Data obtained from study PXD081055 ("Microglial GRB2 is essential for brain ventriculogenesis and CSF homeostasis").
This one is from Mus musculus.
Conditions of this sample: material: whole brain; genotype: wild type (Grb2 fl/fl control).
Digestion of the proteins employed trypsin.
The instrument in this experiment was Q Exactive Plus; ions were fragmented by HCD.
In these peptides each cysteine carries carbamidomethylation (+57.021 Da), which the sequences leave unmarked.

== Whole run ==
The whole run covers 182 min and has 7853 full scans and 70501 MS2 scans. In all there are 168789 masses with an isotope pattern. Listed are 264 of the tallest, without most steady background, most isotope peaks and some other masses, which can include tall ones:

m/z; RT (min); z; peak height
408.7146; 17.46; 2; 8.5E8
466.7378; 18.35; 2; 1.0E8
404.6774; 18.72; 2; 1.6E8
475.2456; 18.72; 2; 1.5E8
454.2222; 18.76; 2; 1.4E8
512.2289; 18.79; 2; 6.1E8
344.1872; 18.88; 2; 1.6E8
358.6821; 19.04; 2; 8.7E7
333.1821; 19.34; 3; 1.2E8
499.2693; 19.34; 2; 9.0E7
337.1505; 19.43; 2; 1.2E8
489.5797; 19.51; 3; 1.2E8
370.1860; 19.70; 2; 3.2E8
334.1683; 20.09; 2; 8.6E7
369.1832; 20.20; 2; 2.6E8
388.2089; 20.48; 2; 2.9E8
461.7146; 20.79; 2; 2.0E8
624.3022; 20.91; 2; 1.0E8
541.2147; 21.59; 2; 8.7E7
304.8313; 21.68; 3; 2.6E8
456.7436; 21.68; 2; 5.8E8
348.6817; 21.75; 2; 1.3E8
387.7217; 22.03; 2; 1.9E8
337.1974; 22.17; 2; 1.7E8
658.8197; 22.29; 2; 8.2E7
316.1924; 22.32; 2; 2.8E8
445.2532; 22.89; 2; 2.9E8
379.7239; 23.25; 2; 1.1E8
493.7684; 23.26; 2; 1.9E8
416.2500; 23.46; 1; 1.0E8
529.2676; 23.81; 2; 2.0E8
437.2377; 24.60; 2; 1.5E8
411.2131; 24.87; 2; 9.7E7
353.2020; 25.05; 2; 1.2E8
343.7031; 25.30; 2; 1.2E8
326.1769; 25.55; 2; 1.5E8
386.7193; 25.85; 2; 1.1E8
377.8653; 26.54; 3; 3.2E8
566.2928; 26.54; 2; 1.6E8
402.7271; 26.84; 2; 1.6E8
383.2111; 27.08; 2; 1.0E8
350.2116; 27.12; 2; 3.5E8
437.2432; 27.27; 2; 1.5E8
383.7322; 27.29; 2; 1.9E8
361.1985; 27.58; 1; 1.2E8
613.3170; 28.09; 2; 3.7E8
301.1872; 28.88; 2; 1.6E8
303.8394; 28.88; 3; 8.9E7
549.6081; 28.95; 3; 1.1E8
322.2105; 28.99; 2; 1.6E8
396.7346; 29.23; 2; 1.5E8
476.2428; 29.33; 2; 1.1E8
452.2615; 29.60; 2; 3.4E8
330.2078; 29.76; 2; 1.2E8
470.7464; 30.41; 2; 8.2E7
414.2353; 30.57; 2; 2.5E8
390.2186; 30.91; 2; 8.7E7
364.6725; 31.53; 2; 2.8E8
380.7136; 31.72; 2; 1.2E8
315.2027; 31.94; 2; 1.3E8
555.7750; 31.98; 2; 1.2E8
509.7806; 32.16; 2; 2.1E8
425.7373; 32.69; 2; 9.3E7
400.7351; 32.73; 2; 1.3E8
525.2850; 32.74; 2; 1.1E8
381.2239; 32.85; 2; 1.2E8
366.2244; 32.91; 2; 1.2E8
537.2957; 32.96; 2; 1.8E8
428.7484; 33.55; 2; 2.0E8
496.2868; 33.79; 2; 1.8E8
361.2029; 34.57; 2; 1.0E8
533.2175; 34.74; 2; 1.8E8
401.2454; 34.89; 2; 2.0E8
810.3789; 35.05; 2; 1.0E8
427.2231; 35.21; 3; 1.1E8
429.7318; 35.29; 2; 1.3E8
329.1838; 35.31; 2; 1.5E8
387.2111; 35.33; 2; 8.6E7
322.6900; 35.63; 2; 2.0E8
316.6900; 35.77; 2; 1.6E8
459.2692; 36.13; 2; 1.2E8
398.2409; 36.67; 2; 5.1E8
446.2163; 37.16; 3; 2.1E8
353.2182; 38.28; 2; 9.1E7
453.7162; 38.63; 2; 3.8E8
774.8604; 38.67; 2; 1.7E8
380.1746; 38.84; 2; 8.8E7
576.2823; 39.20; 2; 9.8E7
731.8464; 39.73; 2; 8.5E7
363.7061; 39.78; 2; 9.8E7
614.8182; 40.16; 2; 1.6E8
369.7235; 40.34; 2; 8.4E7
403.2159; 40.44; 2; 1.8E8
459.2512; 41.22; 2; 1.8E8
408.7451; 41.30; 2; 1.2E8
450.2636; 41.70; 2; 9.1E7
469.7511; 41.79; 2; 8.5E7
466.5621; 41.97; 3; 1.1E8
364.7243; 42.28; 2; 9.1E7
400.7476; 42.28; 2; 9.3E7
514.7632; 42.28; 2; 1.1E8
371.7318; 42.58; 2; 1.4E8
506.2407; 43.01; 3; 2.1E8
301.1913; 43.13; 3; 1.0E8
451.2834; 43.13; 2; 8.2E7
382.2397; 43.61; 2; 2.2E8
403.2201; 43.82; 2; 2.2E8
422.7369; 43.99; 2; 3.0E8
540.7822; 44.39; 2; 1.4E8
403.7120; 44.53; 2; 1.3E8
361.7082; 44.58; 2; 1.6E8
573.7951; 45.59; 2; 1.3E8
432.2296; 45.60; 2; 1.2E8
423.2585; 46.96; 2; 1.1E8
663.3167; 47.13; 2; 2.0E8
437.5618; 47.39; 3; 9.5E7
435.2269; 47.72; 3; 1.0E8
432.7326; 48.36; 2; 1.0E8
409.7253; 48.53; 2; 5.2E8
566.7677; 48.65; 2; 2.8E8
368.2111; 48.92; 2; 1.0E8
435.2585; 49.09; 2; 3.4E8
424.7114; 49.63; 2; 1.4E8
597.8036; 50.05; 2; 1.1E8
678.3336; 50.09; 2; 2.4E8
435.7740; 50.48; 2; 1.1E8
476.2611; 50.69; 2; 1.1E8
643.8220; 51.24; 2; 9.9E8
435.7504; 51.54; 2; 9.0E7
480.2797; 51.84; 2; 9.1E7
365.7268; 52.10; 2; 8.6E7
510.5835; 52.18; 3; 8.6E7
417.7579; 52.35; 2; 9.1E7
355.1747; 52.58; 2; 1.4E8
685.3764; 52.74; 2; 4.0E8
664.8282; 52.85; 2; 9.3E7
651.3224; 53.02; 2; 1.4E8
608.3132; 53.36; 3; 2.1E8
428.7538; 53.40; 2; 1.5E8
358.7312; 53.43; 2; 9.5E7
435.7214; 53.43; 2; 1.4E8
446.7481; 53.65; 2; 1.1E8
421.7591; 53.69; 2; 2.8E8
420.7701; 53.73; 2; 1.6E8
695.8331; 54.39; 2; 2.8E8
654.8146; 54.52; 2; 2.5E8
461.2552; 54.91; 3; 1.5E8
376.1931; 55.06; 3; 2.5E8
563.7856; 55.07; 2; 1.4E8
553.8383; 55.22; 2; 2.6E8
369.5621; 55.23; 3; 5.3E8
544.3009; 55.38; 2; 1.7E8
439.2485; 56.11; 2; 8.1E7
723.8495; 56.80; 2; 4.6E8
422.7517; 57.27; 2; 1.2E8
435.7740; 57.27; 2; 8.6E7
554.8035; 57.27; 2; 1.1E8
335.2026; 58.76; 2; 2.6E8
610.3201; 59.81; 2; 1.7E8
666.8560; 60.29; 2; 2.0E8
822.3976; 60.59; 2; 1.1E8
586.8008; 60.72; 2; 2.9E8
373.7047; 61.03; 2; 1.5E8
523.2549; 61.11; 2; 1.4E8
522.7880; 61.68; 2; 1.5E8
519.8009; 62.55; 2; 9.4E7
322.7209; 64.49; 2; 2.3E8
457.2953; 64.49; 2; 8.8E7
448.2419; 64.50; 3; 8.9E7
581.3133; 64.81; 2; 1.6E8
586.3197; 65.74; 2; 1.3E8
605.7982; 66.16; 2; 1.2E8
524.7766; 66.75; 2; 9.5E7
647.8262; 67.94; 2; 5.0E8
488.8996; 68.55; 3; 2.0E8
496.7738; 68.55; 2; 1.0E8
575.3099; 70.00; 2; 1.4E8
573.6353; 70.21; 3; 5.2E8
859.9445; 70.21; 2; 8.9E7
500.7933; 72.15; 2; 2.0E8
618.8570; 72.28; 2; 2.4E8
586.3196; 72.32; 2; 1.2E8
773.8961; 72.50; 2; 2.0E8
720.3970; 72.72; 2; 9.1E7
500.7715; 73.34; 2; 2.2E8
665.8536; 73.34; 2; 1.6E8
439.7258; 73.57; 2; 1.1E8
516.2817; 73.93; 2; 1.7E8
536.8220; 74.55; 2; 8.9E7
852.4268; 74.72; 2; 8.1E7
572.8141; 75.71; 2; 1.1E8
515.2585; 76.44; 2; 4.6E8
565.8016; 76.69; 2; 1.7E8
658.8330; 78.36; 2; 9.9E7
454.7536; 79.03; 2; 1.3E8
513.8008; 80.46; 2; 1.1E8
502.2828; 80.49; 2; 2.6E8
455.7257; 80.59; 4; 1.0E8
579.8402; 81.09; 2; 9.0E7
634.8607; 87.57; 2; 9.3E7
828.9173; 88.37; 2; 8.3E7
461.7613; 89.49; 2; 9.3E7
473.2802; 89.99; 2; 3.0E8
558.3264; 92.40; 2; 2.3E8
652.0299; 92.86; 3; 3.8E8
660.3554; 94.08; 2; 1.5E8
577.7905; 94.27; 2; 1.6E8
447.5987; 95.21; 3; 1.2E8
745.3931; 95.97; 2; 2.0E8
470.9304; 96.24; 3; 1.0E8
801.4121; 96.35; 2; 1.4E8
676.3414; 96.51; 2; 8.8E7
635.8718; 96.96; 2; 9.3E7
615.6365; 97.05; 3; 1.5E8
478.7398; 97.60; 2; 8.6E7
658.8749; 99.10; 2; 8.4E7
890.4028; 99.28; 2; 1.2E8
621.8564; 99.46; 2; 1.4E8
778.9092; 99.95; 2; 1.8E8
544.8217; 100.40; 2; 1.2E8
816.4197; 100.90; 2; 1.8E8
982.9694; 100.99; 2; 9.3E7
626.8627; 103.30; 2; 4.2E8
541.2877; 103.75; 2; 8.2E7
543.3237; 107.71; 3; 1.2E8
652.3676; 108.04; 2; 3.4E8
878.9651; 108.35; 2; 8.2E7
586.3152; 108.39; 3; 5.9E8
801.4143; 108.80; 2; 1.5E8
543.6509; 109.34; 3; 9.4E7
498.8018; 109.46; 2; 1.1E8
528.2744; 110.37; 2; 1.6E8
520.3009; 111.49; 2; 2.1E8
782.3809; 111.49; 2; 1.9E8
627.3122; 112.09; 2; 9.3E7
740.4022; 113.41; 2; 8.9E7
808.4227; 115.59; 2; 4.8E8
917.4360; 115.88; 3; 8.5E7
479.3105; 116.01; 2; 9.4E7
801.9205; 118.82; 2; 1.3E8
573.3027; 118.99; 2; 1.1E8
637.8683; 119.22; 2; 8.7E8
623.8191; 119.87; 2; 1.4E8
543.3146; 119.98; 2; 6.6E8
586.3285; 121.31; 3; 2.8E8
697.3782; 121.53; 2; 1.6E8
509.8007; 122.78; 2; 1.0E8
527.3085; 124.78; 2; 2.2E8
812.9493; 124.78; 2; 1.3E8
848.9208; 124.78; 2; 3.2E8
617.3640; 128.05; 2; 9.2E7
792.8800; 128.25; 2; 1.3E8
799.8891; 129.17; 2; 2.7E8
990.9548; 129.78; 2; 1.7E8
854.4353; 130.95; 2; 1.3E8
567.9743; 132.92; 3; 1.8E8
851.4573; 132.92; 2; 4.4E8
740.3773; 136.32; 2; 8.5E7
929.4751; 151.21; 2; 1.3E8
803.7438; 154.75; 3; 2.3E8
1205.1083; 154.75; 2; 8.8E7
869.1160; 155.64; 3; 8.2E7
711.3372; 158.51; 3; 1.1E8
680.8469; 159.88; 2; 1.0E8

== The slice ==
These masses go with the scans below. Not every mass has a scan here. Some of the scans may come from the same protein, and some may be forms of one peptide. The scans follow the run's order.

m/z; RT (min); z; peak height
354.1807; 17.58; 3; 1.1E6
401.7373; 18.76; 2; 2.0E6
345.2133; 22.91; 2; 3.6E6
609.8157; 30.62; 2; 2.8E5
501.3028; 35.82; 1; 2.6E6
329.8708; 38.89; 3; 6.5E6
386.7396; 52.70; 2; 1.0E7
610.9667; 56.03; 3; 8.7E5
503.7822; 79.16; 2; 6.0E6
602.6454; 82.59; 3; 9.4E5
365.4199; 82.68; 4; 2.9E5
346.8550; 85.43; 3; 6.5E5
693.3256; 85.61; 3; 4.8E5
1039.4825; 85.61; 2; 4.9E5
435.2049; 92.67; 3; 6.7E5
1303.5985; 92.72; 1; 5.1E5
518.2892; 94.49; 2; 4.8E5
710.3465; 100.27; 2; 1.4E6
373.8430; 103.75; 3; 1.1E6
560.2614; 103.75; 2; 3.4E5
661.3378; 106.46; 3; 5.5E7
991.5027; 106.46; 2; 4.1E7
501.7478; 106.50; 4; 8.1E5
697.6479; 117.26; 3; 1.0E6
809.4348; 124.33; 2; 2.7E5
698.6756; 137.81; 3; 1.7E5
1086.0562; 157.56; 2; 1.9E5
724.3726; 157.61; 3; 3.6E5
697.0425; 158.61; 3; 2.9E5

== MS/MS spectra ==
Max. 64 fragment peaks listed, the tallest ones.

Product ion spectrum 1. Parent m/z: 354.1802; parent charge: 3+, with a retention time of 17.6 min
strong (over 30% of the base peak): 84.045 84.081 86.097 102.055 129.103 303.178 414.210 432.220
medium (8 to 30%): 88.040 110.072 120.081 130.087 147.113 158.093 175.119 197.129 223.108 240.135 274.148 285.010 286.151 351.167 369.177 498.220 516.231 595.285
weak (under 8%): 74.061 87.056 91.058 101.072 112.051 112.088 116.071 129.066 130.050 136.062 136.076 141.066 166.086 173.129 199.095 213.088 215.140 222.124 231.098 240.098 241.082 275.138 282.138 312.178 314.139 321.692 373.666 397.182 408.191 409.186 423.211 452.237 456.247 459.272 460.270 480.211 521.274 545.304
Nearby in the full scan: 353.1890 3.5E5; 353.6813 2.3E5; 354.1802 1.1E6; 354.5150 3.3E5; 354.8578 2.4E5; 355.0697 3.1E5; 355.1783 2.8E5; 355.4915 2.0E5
Peptide: EKEELEQR
How sure: 0.99
Alternative assignments: n/a
Explained peaks: 86.097 imm(L/I); 84.081 imm(K-NH3); 84.045 imm(E-H2O); 303.178 y2; 102.055 a1; 414.210 y3-H2O; 432.220 y3; 175.119 y1; 240.135 b2-H2O; 498.220 b4-H2O; 158.093 y1-NH3; 286.151 y2-NH3; 369.177 b3-H2O; 516.231 b4; 112.088 imm(R-NH3); 545.304 y4; 101.072 imm(Q)

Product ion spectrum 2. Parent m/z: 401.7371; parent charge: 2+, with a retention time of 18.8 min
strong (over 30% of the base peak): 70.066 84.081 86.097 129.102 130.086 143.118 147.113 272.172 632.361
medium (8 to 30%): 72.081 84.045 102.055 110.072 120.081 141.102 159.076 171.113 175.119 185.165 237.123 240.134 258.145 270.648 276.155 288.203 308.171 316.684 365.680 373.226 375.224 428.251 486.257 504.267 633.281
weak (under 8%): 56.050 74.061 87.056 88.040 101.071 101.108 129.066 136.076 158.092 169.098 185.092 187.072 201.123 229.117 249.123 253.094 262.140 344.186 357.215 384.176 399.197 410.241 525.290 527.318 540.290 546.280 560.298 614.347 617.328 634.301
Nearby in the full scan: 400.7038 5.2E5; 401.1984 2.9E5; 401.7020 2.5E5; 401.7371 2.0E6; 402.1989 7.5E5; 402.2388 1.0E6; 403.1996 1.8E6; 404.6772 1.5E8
Peptide: GLKEVEK
How sure: 0.99
Alternative assignments: n/a
Explained peaks: 129.102 y1-H2O; 143.118 a2; 84.081 imm(K-NH3); 86.097 imm(L/I); 147.113 y1; 632.361 y5; 130.086 y1-NH3; 504.267 y4; 72.081 imm(V); 316.684 y5++; 308.171 y5-NH3++; 258.145 y2-H2O; 486.257 y4-H2O; 102.055 imm(E); 84.045 imm(E-H2O); 375.224 y3; 171.113 b2; 276.155 y2; 428.251 b4; 373.226 y6++; 527.318 b5; 357.215 y3-H2O; 229.117 int EV; 614.347 y5-H2O; 101.108 imm(K); 201.123 int EV-CO; 410.241 b4-H2O

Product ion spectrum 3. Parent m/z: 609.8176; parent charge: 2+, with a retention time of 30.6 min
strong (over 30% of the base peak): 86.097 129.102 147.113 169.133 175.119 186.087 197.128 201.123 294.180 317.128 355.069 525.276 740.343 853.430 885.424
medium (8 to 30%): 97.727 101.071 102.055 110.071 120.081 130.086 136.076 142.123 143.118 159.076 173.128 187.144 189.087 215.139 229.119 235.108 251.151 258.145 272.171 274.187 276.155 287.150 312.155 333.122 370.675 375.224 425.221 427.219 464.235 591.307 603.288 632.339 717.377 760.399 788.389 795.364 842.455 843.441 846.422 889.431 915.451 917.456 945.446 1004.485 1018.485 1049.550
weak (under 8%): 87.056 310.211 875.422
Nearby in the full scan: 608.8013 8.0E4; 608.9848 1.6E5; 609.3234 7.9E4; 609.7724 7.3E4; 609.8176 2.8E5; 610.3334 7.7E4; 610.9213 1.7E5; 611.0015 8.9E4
Peptide: LTSAEGPVTTDK
How sure: 0.90
Alternative assignments: n/a
Explained peaks: 129.102 y1-H2O; 86.097 imm(L/I); 197.128 b2-H2O; 147.113 y1; 1004.485 y10; 187.144 a2; 717.377 y7; 130.086 y1-NH3; 917.456 y9; 215.139 b2; 846.422 y8; 464.235 y4; 102.055 imm(E)
Likely also present: AVPVIHQEGNR (2+), giving 175.119 y1; 603.288 y5; 740.343 y6; 853.430 y7; 1049.550 y9

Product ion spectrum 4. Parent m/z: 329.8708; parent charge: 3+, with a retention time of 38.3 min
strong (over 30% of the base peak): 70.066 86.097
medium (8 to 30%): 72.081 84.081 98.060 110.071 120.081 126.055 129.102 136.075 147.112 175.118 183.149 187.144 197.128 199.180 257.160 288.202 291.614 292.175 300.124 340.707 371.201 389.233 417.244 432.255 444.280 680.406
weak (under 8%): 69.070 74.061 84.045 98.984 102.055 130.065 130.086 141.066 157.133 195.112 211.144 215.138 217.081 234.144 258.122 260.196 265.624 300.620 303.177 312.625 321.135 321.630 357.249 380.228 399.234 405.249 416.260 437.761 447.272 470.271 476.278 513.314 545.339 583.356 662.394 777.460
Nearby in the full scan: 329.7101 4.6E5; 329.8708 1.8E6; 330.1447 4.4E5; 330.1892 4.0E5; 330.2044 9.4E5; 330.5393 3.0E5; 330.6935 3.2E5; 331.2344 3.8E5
Peptide: IPPPLVHSK
How sure: 0.99
Alternative assignments: n/a
Explained peaks: 70.066 imm(P); 86.097 imm(L/I); 389.233 y7++; 680.406 y6; 72.081 imm(V); 84.081 imm(K-NH3); 340.707 y6++; 129.102 y1-H2O; 183.149 a2; 292.175 y8+++; 147.112 y1; 371.201 y3; 110.071 imm(H); 211.144 b2; 234.144 y2; 130.086 y1-NH3; 470.271 y4; 777.460 y7; 74.061 y1++; 380.228 y7-H2O++; 583.356 y5; 405.249 b4; 447.272 int PLVH; 662.394 y6-H2O; 195.112 int PP; 437.761 y8++

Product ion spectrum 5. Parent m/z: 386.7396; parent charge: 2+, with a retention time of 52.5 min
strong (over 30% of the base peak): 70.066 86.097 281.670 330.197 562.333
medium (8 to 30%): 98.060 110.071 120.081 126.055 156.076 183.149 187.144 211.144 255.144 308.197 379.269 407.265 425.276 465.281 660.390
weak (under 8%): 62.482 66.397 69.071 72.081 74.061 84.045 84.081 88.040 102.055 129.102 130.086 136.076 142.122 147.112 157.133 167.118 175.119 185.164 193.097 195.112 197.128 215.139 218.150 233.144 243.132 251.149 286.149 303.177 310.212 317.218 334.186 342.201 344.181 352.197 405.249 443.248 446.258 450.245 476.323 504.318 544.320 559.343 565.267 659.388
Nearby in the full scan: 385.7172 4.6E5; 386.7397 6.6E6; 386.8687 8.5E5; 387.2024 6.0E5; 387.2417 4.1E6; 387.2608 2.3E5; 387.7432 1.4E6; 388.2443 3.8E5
Compared with scan 4, the neutral mass is about 215.13 Da lighter. Recurring here: that scan's b2 and b4. Moved by the same mass, divided by the ion's charge: scan 4's y3 to 156.076 (y1 here), y4 to 255.144 (y2 here), y6 to 465.281 (y4 here), y6++ to 233.144 (y4++ here), y7 to 562.333 (y5 here).
Peptide: IPPPLVH
How sure: 0.98
Alternative assignments: n/a
Explained peaks: 70.066 imm(P); 86.097 imm(L/I); 562.333 y5; 330.197 y6++; 281.670 y5++; 156.076 y1; 183.149 a2; 465.281 y4; 407.265 int PPLV; 211.144 b2; 110.071 imm(H); 255.144 y2; 308.197 b3; 504.318 int PPPLV; 72.081 imm(V); 195.112 int PP; 310.212 int PLV; 659.388 y6; 233.144 y4++; 167.118 int PP-CO; 405.249 b4

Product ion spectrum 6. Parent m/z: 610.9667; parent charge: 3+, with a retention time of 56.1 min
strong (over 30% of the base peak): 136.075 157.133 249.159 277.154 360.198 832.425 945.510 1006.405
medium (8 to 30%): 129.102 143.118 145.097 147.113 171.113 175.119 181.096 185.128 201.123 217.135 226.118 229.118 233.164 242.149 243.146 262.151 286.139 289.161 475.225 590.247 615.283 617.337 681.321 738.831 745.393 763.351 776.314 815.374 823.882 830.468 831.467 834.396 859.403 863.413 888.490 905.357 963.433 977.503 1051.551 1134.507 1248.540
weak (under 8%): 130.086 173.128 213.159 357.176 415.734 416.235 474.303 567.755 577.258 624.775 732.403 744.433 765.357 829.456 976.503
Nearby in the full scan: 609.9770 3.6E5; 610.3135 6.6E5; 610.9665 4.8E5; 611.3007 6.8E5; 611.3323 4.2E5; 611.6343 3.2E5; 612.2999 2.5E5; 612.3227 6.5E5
Peptide: LAGLDINKTEGEDDGQR
How sure: 0.99
Alternative assignments: n/a
Explained peaks: 1006.405 y9; 157.133 a2; 360.198 y3; 776.314 y7; 185.128 b2; 905.357 y8; 823.882 y15++; 175.119 y1; 242.149 b3; 475.225 y4; 1248.540 y11; 286.139 int GLD; 738.831 y13++; 859.403 y16++; 1134.507 y10; 590.247 y5; 815.374 y15-NH3++; 681.321 y12++; 357.176 int AGLD; 567.755 y10++; 624.775 y11++

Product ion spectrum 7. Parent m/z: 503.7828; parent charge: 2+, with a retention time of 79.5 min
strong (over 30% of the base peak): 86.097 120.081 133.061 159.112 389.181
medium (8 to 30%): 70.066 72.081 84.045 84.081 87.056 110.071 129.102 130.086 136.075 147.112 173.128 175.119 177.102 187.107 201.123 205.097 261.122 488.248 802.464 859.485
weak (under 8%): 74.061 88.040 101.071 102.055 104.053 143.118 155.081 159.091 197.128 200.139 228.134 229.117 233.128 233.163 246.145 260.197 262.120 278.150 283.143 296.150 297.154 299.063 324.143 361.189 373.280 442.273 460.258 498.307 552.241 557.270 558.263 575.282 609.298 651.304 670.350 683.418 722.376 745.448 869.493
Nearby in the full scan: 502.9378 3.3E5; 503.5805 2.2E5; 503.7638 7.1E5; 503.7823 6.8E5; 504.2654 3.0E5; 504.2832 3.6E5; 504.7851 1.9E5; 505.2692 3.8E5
Peptide: FGGGSVELLK
How sure: 0.99
Alternative assignments: n/a
Explained peaks: 120.081 imm(F); 86.097 imm(L/I); 859.485 y9; 72.081 imm(V); 129.102 y1-H2O; 84.081 imm(K-NH3); 147.112 y1; 205.097 b2; 177.102 a2; 802.464 y8; 84.045 imm(E-H2O); 130.086 y1-NH3; 260.197 y2; 102.055 imm(E); 373.280 y3; 745.448 y7; 262.120 b3

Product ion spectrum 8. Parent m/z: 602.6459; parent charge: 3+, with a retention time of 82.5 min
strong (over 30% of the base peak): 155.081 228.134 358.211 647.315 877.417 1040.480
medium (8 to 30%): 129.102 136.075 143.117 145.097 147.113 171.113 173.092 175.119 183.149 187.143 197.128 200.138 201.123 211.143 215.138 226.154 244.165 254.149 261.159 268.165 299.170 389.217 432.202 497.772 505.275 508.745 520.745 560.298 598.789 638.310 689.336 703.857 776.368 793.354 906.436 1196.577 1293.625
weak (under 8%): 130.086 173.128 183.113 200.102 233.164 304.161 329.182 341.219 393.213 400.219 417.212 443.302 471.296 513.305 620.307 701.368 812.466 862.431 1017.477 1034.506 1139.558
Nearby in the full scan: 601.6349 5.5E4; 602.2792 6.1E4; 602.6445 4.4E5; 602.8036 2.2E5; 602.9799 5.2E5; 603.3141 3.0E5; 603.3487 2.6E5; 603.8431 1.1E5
Peptide: ATLNLPGVYTSEKPCR
How sure: 0.99
Alternative assignments: n/a
Explained peaks: 647.315 y11++; 1040.480 y8; 228.134 int LN; 155.081 b2-H2O; 877.417 y7; 211.143 int LP; 432.202 y3; 1293.625 y11; 776.368 y6; 254.149 int PGV; 136.075 imm(Y); 183.149 int LP-CO; 175.119 y1; 560.298 y4; 268.165 b3-H2O; 200.138 int LN-CO; 173.092 b2; 187.143 int TL-CO; 145.097 a2; 598.789 y10++; 638.310 y11-H2O++; 1196.577 y10; 520.745 y8++; 689.336 y5; 215.138 int TL; 226.154 int KP; 197.128 int TL-H2O; 703.857 y12++; 341.219 int LNL; 417.212 int PGVY; 329.182 int TLN; 1139.558 y9; 513.305 b5; 400.219 b4

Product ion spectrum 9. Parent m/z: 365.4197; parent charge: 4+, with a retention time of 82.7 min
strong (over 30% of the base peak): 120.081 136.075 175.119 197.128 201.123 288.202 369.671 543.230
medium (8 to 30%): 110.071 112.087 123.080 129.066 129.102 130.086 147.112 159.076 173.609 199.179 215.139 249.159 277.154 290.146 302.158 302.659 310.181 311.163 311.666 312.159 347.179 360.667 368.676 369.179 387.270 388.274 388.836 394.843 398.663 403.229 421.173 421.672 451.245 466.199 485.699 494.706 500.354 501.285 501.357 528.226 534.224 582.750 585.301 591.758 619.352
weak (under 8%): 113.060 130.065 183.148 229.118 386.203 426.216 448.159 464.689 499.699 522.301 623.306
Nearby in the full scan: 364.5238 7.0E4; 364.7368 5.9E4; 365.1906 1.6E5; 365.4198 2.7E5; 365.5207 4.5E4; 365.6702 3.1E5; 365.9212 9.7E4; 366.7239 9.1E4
Peptide: LYPPSAEYPDLR with a calcium ion in place of two protons (+37.947 Da); the site is not settled
How sure: 0.90
Alternative assignments: n/a
Explained peaks: 136.075 imm(Y); 175.119 y1; 288.202 y2; 543.230 y9++; 249.159 a2; 534.224 y9-H2O++; 494.706 y8++; 485.699 y8-H2O++; 277.154 b2; 403.229 y3; 112.087 imm(R-NH3); 582.750 y10-H2O++; 591.758 y10++; 386.203 y3-NH3

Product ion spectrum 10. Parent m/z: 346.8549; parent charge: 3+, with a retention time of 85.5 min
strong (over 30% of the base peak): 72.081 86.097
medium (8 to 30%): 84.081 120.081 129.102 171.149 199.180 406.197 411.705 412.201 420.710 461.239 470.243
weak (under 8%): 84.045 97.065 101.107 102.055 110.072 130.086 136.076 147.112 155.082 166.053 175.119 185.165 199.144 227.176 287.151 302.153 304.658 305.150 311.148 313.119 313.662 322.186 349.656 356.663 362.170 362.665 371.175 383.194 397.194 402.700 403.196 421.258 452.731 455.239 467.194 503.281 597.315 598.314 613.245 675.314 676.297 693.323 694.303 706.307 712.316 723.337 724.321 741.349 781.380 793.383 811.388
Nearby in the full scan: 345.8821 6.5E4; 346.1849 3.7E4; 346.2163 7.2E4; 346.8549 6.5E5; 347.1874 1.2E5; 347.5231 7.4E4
Peptide: none found

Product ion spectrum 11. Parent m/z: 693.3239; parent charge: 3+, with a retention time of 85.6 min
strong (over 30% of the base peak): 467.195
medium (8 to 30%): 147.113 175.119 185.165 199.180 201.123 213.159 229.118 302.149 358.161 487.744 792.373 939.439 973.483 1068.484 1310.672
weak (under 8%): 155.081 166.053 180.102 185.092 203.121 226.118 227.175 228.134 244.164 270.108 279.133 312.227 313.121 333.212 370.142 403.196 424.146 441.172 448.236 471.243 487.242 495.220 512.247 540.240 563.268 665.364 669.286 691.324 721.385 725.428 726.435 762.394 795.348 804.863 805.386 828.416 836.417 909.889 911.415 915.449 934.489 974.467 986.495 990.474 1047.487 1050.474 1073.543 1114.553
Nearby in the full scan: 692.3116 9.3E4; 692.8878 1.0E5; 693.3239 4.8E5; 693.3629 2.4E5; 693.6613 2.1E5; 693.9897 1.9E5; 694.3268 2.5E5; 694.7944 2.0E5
Peptide: VEELPGDNGVEFTQDDSVK
How sure: 0.99
Alternative assignments: n/a
Explained peaks: 1068.484 y9; 229.118 b2; 201.123 a2; 358.161 b3; 792.373 y7; 939.439 y8; 147.113 y1; 441.172 int PGDNG; 691.324 y6; 911.415 b9; 471.243 b4; 563.268 y5; 1050.474 y9-H2O; 448.236 y4; 270.108 int PGD; 540.240 int PGDNGV; 333.212 y3

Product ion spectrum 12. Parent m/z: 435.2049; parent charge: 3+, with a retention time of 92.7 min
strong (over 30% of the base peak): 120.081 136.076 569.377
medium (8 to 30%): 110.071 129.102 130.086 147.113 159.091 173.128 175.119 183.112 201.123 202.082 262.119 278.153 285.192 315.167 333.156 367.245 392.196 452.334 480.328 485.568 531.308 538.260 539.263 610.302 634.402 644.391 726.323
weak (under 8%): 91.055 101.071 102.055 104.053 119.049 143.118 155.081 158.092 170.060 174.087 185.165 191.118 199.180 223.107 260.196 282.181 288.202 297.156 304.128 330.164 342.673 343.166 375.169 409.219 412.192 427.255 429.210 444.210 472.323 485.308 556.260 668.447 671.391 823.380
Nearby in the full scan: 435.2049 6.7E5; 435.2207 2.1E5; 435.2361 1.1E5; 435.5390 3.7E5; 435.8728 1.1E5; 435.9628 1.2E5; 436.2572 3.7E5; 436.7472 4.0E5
Peptide: NSLESYAFNMK
How sure: 0.99
Alternative assignments: n/a
Explained peaks: 136.076 imm(Y); 120.081 imm(F); 539.263 y4; 129.102 y1-H2O; 610.302 y5; 147.113 y1; 278.153 y2; 392.196 y3; 202.082 b2; 130.086 y1-NH3; 315.167 b3; 333.156 int AFN; 104.053 imm(M); 297.156 b3-H2O; 102.055 imm(E); 174.087 a2; 375.169 y3-NH3; 330.164 int SLE; 444.210 b4

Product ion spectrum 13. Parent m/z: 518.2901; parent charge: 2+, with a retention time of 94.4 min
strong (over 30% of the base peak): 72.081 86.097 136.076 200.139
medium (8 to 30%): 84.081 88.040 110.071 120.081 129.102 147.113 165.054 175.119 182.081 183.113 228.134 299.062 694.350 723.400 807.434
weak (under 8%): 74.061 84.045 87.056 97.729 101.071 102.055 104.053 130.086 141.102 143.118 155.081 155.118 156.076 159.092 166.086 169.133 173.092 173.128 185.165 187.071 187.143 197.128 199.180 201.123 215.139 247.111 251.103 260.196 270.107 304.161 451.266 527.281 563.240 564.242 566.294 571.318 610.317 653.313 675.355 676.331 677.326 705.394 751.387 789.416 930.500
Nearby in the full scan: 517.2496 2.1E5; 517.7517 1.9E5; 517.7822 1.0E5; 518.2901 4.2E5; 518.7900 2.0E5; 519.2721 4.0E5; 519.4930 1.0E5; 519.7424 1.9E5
Peptide: LGVLYDLDK
How sure: 0.55
Alternative assignments: NIIQDYIR via the M+1 peak, 0.20
Explained peaks for the first candidate: 86.097 imm(L/I); 136.076 imm(Y); 72.081 imm(V); 129.102 y1-H2O; 84.081 imm(K-NH3); 147.113 y1; 88.040 imm(D); 130.086 y1-NH3; 143.118 a2; 653.313 y5

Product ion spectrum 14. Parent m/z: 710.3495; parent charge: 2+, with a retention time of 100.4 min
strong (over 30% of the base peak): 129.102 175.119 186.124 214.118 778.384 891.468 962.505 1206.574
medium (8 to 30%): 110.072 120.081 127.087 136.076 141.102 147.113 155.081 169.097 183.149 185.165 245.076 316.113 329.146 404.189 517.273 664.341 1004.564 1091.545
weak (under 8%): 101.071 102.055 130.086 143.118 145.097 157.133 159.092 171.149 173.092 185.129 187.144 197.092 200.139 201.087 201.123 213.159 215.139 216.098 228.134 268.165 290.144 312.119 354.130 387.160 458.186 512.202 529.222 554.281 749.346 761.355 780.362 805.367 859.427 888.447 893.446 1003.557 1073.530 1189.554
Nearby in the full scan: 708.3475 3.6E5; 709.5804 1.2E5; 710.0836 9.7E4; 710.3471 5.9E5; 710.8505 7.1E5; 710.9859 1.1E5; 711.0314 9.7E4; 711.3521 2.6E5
Peptide: NVDEAINFINDR
How sure: 0.99
Alternative assignments: n/a
Explained peaks: 186.124 a2; 1206.574 y10; 778.384 y6; 175.119 y1; 214.118 b2; 891.468 y7; 962.505 y8; 1091.545 y9; 316.113 int DEA; 664.341 y5; 120.081 imm(F); 404.189 y3; 329.146 b3; 517.273 y4; 245.076 int DE; 529.222 b5; 761.355 y6-NH3; 228.134 int IN; 1189.554 y10-NH3; 173.092 int EA-CO; 157.133 int AI-CO; 458.186 b4; 200.139 int IN-CO; 312.119 b3-NH3; 201.087 int EA; 102.055 imm(E); 387.160 y3-NH3; 197.092 b2-NH3; 185.129 int AI; 1073.530 y9-H2O; 290.144 y2; 512.202 b5-NH3

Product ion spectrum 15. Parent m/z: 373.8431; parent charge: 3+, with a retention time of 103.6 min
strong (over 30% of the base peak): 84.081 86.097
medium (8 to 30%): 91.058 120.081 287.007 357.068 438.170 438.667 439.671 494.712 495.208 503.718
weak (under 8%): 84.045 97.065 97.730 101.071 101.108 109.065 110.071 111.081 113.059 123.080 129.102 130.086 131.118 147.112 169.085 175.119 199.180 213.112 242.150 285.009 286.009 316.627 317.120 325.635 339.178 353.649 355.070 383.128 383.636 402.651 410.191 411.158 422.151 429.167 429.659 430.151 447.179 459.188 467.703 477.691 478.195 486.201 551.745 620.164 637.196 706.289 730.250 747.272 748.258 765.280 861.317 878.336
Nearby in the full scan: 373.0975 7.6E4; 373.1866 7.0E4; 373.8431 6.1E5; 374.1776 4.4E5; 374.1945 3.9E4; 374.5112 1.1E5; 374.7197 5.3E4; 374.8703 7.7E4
Peptide: LLQDFFNGK plus a calcium ion in place of two protons (+37.947 Da), site not determined
How sure: 0.90
Alternative assignments: n/a
Explained peaks: 86.097 imm(L/I); 84.081 imm(K-NH3); 503.718 y8++; 495.208 y8-NH3++; 494.712 y8-H2O++; 120.081 imm(F); 438.170 y7-H2O++; 438.667 y7-NH3++; 199.180 a2; 129.102 y1-H2O; 748.258 y6-NH3; 447.179 y7++; 84.045 imm(Q-NH3); 765.280 y6; 747.272 y6-H2O; 130.086 y1-NH3; 147.112 y1; 101.108 imm(K); 242.150 int LQ; 101.071 imm(Q)

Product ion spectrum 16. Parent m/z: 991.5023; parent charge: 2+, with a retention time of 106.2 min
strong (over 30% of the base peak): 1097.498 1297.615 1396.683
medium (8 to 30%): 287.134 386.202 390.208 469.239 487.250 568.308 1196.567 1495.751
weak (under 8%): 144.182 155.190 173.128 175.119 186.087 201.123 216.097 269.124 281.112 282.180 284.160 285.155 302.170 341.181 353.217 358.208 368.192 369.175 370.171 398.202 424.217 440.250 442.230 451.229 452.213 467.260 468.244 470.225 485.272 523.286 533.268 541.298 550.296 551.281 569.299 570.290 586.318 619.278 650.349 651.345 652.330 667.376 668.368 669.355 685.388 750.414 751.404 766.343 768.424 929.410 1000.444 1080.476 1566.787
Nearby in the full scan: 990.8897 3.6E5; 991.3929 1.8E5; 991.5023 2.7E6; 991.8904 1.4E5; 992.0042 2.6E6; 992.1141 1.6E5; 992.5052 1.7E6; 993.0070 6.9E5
Peptide: TVTNAVVTVPAYFNDSQR
How sure: 0.99
Alternative assignments: n/a
Explained peaks: 1097.498 y9; 1396.683 y12; 1297.615 y11; 469.239 b5-H2O; 1196.567 y10; 487.250 b5; 1495.751 y13; 568.308 b6-H2O; 390.208 y3; 287.134 int TNA; 386.202 int VTNA; 586.318 b6; 470.225 b5-NH3; 768.424 b8-H2O; 1080.476 y9-NH3; 201.123 b2; 216.097 int TN; 173.128 a2; 667.376 b7-H2O; 285.155 int NAV; 1566.787 y14; 766.343 y6; 175.119 y1; 284.160 b3-H2O; 398.202 b4-H2O; 929.410 y7; 1000.444 y8; 685.388 b7; 302.170 b3; 619.278 y5; 186.087 int NA; 269.124 int TNA-H2O

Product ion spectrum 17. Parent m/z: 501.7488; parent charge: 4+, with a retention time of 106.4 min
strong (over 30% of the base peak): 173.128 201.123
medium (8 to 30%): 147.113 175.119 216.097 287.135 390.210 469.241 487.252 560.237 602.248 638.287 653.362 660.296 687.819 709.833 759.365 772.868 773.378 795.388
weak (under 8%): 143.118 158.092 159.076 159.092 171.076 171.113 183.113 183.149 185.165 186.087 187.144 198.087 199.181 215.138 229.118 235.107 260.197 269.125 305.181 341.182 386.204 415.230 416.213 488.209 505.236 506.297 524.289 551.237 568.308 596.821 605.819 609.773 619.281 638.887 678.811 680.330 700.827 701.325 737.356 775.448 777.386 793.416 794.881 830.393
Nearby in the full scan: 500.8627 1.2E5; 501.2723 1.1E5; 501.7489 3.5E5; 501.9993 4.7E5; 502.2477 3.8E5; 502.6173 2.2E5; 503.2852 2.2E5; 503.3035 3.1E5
Peptide: unidentified

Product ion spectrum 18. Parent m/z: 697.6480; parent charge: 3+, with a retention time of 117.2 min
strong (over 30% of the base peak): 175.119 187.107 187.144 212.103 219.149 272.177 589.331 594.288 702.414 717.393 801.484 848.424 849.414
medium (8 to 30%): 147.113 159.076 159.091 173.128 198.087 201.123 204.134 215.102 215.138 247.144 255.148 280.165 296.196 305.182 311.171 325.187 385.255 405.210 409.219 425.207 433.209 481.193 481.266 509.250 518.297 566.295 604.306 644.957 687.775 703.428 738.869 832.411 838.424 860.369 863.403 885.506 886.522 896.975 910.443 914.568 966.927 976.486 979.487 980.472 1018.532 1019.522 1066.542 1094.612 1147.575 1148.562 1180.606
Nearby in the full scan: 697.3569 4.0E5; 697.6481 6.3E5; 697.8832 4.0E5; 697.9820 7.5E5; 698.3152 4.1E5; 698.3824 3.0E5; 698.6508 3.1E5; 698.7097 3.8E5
Peptide: GTGGVDTAATGSVFDISNLDR, carrying a calcium ion in place of two protons (+37.947 Da) at an undetermined site
How sure: 0.40
Alternative assignments: n/a
Explained peaks: 175.119 y1; 717.393 y6; 1148.562 y10-NH3; 832.411 y7; 604.306 y5; 979.487 y8; 1147.575 y10-H2O; 159.076 b2; 966.927 y19++; 198.087 b3-H2O; 860.369 y16++; 644.957 y19+++

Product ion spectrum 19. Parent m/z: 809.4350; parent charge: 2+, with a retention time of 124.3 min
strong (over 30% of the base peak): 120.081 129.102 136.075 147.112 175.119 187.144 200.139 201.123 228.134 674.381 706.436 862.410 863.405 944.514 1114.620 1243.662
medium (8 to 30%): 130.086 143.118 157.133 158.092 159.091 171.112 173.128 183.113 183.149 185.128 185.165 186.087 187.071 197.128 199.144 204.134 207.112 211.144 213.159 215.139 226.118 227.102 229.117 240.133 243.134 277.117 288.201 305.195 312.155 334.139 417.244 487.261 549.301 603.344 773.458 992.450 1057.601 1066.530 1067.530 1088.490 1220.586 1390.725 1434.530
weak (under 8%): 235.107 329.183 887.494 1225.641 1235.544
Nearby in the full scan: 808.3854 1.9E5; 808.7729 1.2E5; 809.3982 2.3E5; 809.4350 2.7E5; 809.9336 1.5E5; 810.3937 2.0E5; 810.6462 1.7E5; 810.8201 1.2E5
Peptide: GAVFEGLGNVASVELR
How sure: 0.99
Alternative assignments: n/a
Explained peaks: 944.514 y9; 1114.620 y11; 120.081 imm(F); 228.134 b3; 674.381 y6; 175.119 y1; 1243.662 y12; 200.139 a3; 288.201 y2; 603.344 y5; 549.301 y11-NH3++; 158.092 y1-NH3; 1390.725 y13; 1057.601 y10; 334.139 int FEG; 773.458 y7; 417.244 y3; 887.494 y8; 1225.641 y12-H2O

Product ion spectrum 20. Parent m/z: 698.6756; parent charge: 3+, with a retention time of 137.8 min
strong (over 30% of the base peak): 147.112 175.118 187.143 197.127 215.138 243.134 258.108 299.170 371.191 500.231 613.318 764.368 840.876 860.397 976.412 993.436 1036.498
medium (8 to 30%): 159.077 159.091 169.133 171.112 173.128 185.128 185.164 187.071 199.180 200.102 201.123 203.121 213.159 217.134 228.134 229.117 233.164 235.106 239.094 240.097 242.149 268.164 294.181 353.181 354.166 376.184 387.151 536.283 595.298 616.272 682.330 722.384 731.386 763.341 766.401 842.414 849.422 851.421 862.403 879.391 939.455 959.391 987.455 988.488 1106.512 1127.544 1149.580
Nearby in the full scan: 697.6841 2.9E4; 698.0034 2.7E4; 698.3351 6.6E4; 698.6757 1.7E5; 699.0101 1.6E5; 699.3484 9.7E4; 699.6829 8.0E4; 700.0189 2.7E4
Peptide: LEQEILDFINDNNNQFK
How sure: 0.99
Alternative assignments: n/a
Explained peaks: 993.436 y8; 147.112 y1; 976.412 y8-NH3; 215.138 a2; 500.231 b4; 613.318 b5; 764.368 y6; 243.134 b2; 371.191 b3; 879.391 y7; 294.181 y2; 387.151 int EQE; 354.166 b3-NH3; 376.184 int LDF; 536.283 y4; 862.403 y14++; 988.488 b8; 595.298 b5-H2O; 1106.512 y9; 353.181 b3-H2O

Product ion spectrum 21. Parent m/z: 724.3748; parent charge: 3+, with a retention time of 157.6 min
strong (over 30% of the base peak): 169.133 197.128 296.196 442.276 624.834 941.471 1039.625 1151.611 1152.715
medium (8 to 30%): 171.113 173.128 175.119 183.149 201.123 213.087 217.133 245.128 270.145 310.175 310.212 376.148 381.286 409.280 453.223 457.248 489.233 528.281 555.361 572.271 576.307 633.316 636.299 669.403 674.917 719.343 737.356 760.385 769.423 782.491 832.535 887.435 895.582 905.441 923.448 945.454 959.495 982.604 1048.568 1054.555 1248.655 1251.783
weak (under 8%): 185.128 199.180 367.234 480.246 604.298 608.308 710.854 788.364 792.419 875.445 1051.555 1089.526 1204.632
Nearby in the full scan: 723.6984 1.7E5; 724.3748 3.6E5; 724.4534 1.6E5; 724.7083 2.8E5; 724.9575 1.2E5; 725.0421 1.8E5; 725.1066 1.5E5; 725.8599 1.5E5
Peptide: FPDYLTVSPPIGDLQAFYK
How sure: 0.99
Alternative assignments: n/a
Explained peaks: 624.834 y11++; 941.471 y8; 1151.611 y10; 905.441 b8-H2O; 457.248 y3; 719.343 b6-H2O; 376.148 int PDY; 1054.555 y9; 310.175 y2; 576.307 y10++; 528.281 y4; 769.423 y6; 636.299 b5; 923.448 b8; 489.233 int PDYL; 217.133 a2; 245.128 b2; 1248.655 y11; 608.308 a5; 480.246 int PPIGD
Likely also present: VPVLGSLLNLPGIR (2+), giving 175.119 y1; 197.128 b2; 296.196 b3; 409.280 b4; 442.276 y4; 555.361 y5; 669.403 y6; 782.491 y7; 982.604 y9; 1039.625 y10; 1152.715 y11; 1251.783 y12

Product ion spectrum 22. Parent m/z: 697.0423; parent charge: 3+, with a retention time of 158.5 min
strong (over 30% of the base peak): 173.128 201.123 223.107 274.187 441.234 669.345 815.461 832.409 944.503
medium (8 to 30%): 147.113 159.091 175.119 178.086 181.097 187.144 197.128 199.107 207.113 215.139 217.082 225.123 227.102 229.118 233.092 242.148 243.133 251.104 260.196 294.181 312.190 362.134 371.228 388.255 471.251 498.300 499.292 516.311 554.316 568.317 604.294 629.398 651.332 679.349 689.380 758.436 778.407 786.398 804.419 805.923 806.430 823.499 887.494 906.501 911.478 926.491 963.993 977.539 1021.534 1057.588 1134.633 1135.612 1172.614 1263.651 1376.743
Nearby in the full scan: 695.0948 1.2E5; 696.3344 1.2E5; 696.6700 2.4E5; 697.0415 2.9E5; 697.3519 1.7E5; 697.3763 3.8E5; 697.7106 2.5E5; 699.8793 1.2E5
Peptide: SIYPTLEIDIEGELQQLK
How sure: 0.99
Alternative assignments: n/a
Explained peaks: 815.461 y7; 173.128 a2; 201.123 b2; 944.503 y8; 669.345 int PTLEID; 441.234 int PTLE; 629.398 y5; 147.113 y1; 516.311 y4; 388.255 y3; 926.491 y8-H2O; 1172.614 y10; 806.430 y14-NH3++; 499.292 y4-NH3; 804.419 b7; 1057.588 y9; 554.316 int PTLEI; 260.196 y2; 758.436 y6; 294.181 int PTL-H2O; 371.228 y3-NH3; 498.300 y4-H2O; 786.398 b7-H2O; 312.190 int PTL

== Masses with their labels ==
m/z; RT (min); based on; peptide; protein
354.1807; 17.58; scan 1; EKEELEQR; Eif3a
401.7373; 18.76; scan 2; GLKEVEK; Ckmt1
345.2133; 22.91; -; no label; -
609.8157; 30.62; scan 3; LTSAEGPVTTDK; Ripor2
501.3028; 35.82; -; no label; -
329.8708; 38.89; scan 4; IPPPLVHSK; Ckmt1
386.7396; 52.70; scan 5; IPPPLVH; Ckmt1
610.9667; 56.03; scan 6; LAGLDINKTEGEDDGQR; Pkia
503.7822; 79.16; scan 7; FGGGSVELLK; Hadha
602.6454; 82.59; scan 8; ATLNLPGVYTSEKPCR; Pitpnc1
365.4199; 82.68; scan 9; LYPPSAEYPDLR with a calcium ion in place of two protons (+37.947 Da); the site is not settled; Ckmt1
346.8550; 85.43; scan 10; no label; -
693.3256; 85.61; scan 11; VEELPGDNGVEFTQDDSVK; Fbxo2
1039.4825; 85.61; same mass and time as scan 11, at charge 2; VEELPGDNGVEFTQDDSVK; Fbxo2
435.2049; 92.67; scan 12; NSLESYAFNMK; Hspa8
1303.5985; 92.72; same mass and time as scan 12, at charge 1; NSLESYAFNMK; Hspa8
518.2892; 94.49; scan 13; LGVLYDLDK (uncertain); Ripor2, if the peptide is right
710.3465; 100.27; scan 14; NVDEAINFINDR; Aldh3a2
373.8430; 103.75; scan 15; LLQDFFNGK with a calcium ion in place of two protons (+37.947 Da); the site is not settled; Hspa8 (or a close relative)
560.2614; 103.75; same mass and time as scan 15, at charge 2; LLQDFFNGK + a calcium ion in place of two protons (+37.947 Da) (site open); Hspa8 (or a close relative)
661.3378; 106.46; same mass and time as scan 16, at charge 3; TVTNAVVTVPAYFNDSQR; Hspa8
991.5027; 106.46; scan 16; TVTNAVVTVPAYFNDSQR; Hspa8
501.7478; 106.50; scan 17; no label; -
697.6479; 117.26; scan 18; GTGGVDTAATGSVFDISNLDR + a calcium ion in place of two protons (+37.947 Da) (site open) (only a guess); Ckmt1, if the peptide is right
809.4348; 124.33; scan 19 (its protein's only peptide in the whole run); GAVFEGLGNVASVELR; Protein Njmu-R1 (Q9CYI0) (rests on one peptide)
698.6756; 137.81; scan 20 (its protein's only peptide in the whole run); LEQEILDFINDNNNQFK; R3hdm2 (rests on one peptide)
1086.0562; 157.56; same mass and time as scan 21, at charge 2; FPDYLTVSPPIGDLQAFYK; Rars1
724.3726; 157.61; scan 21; FPDYLTVSPPIGDLQAFYK; Rars1
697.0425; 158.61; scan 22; SIYPTLEIDIEGELQQLK; Adss2

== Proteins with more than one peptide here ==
- Scans 2, 4, 5 and 9: 4 peptides of Creatine kinase U-type, mitochondrial (Ckmt1, P30275). These scans cover residues 47-58, 290-296 and 409-417 of its 418 residues. Scan 18 may belong here too.
- Scans 12, 15 and 16: 3 peptides of Heat shock cognate 71 kDa protein (Hspa8, P63017). These scans cover residues 138-155, 349-357 and 540-550 of its 646 residues. 1 of the peptides could also come from a close relative.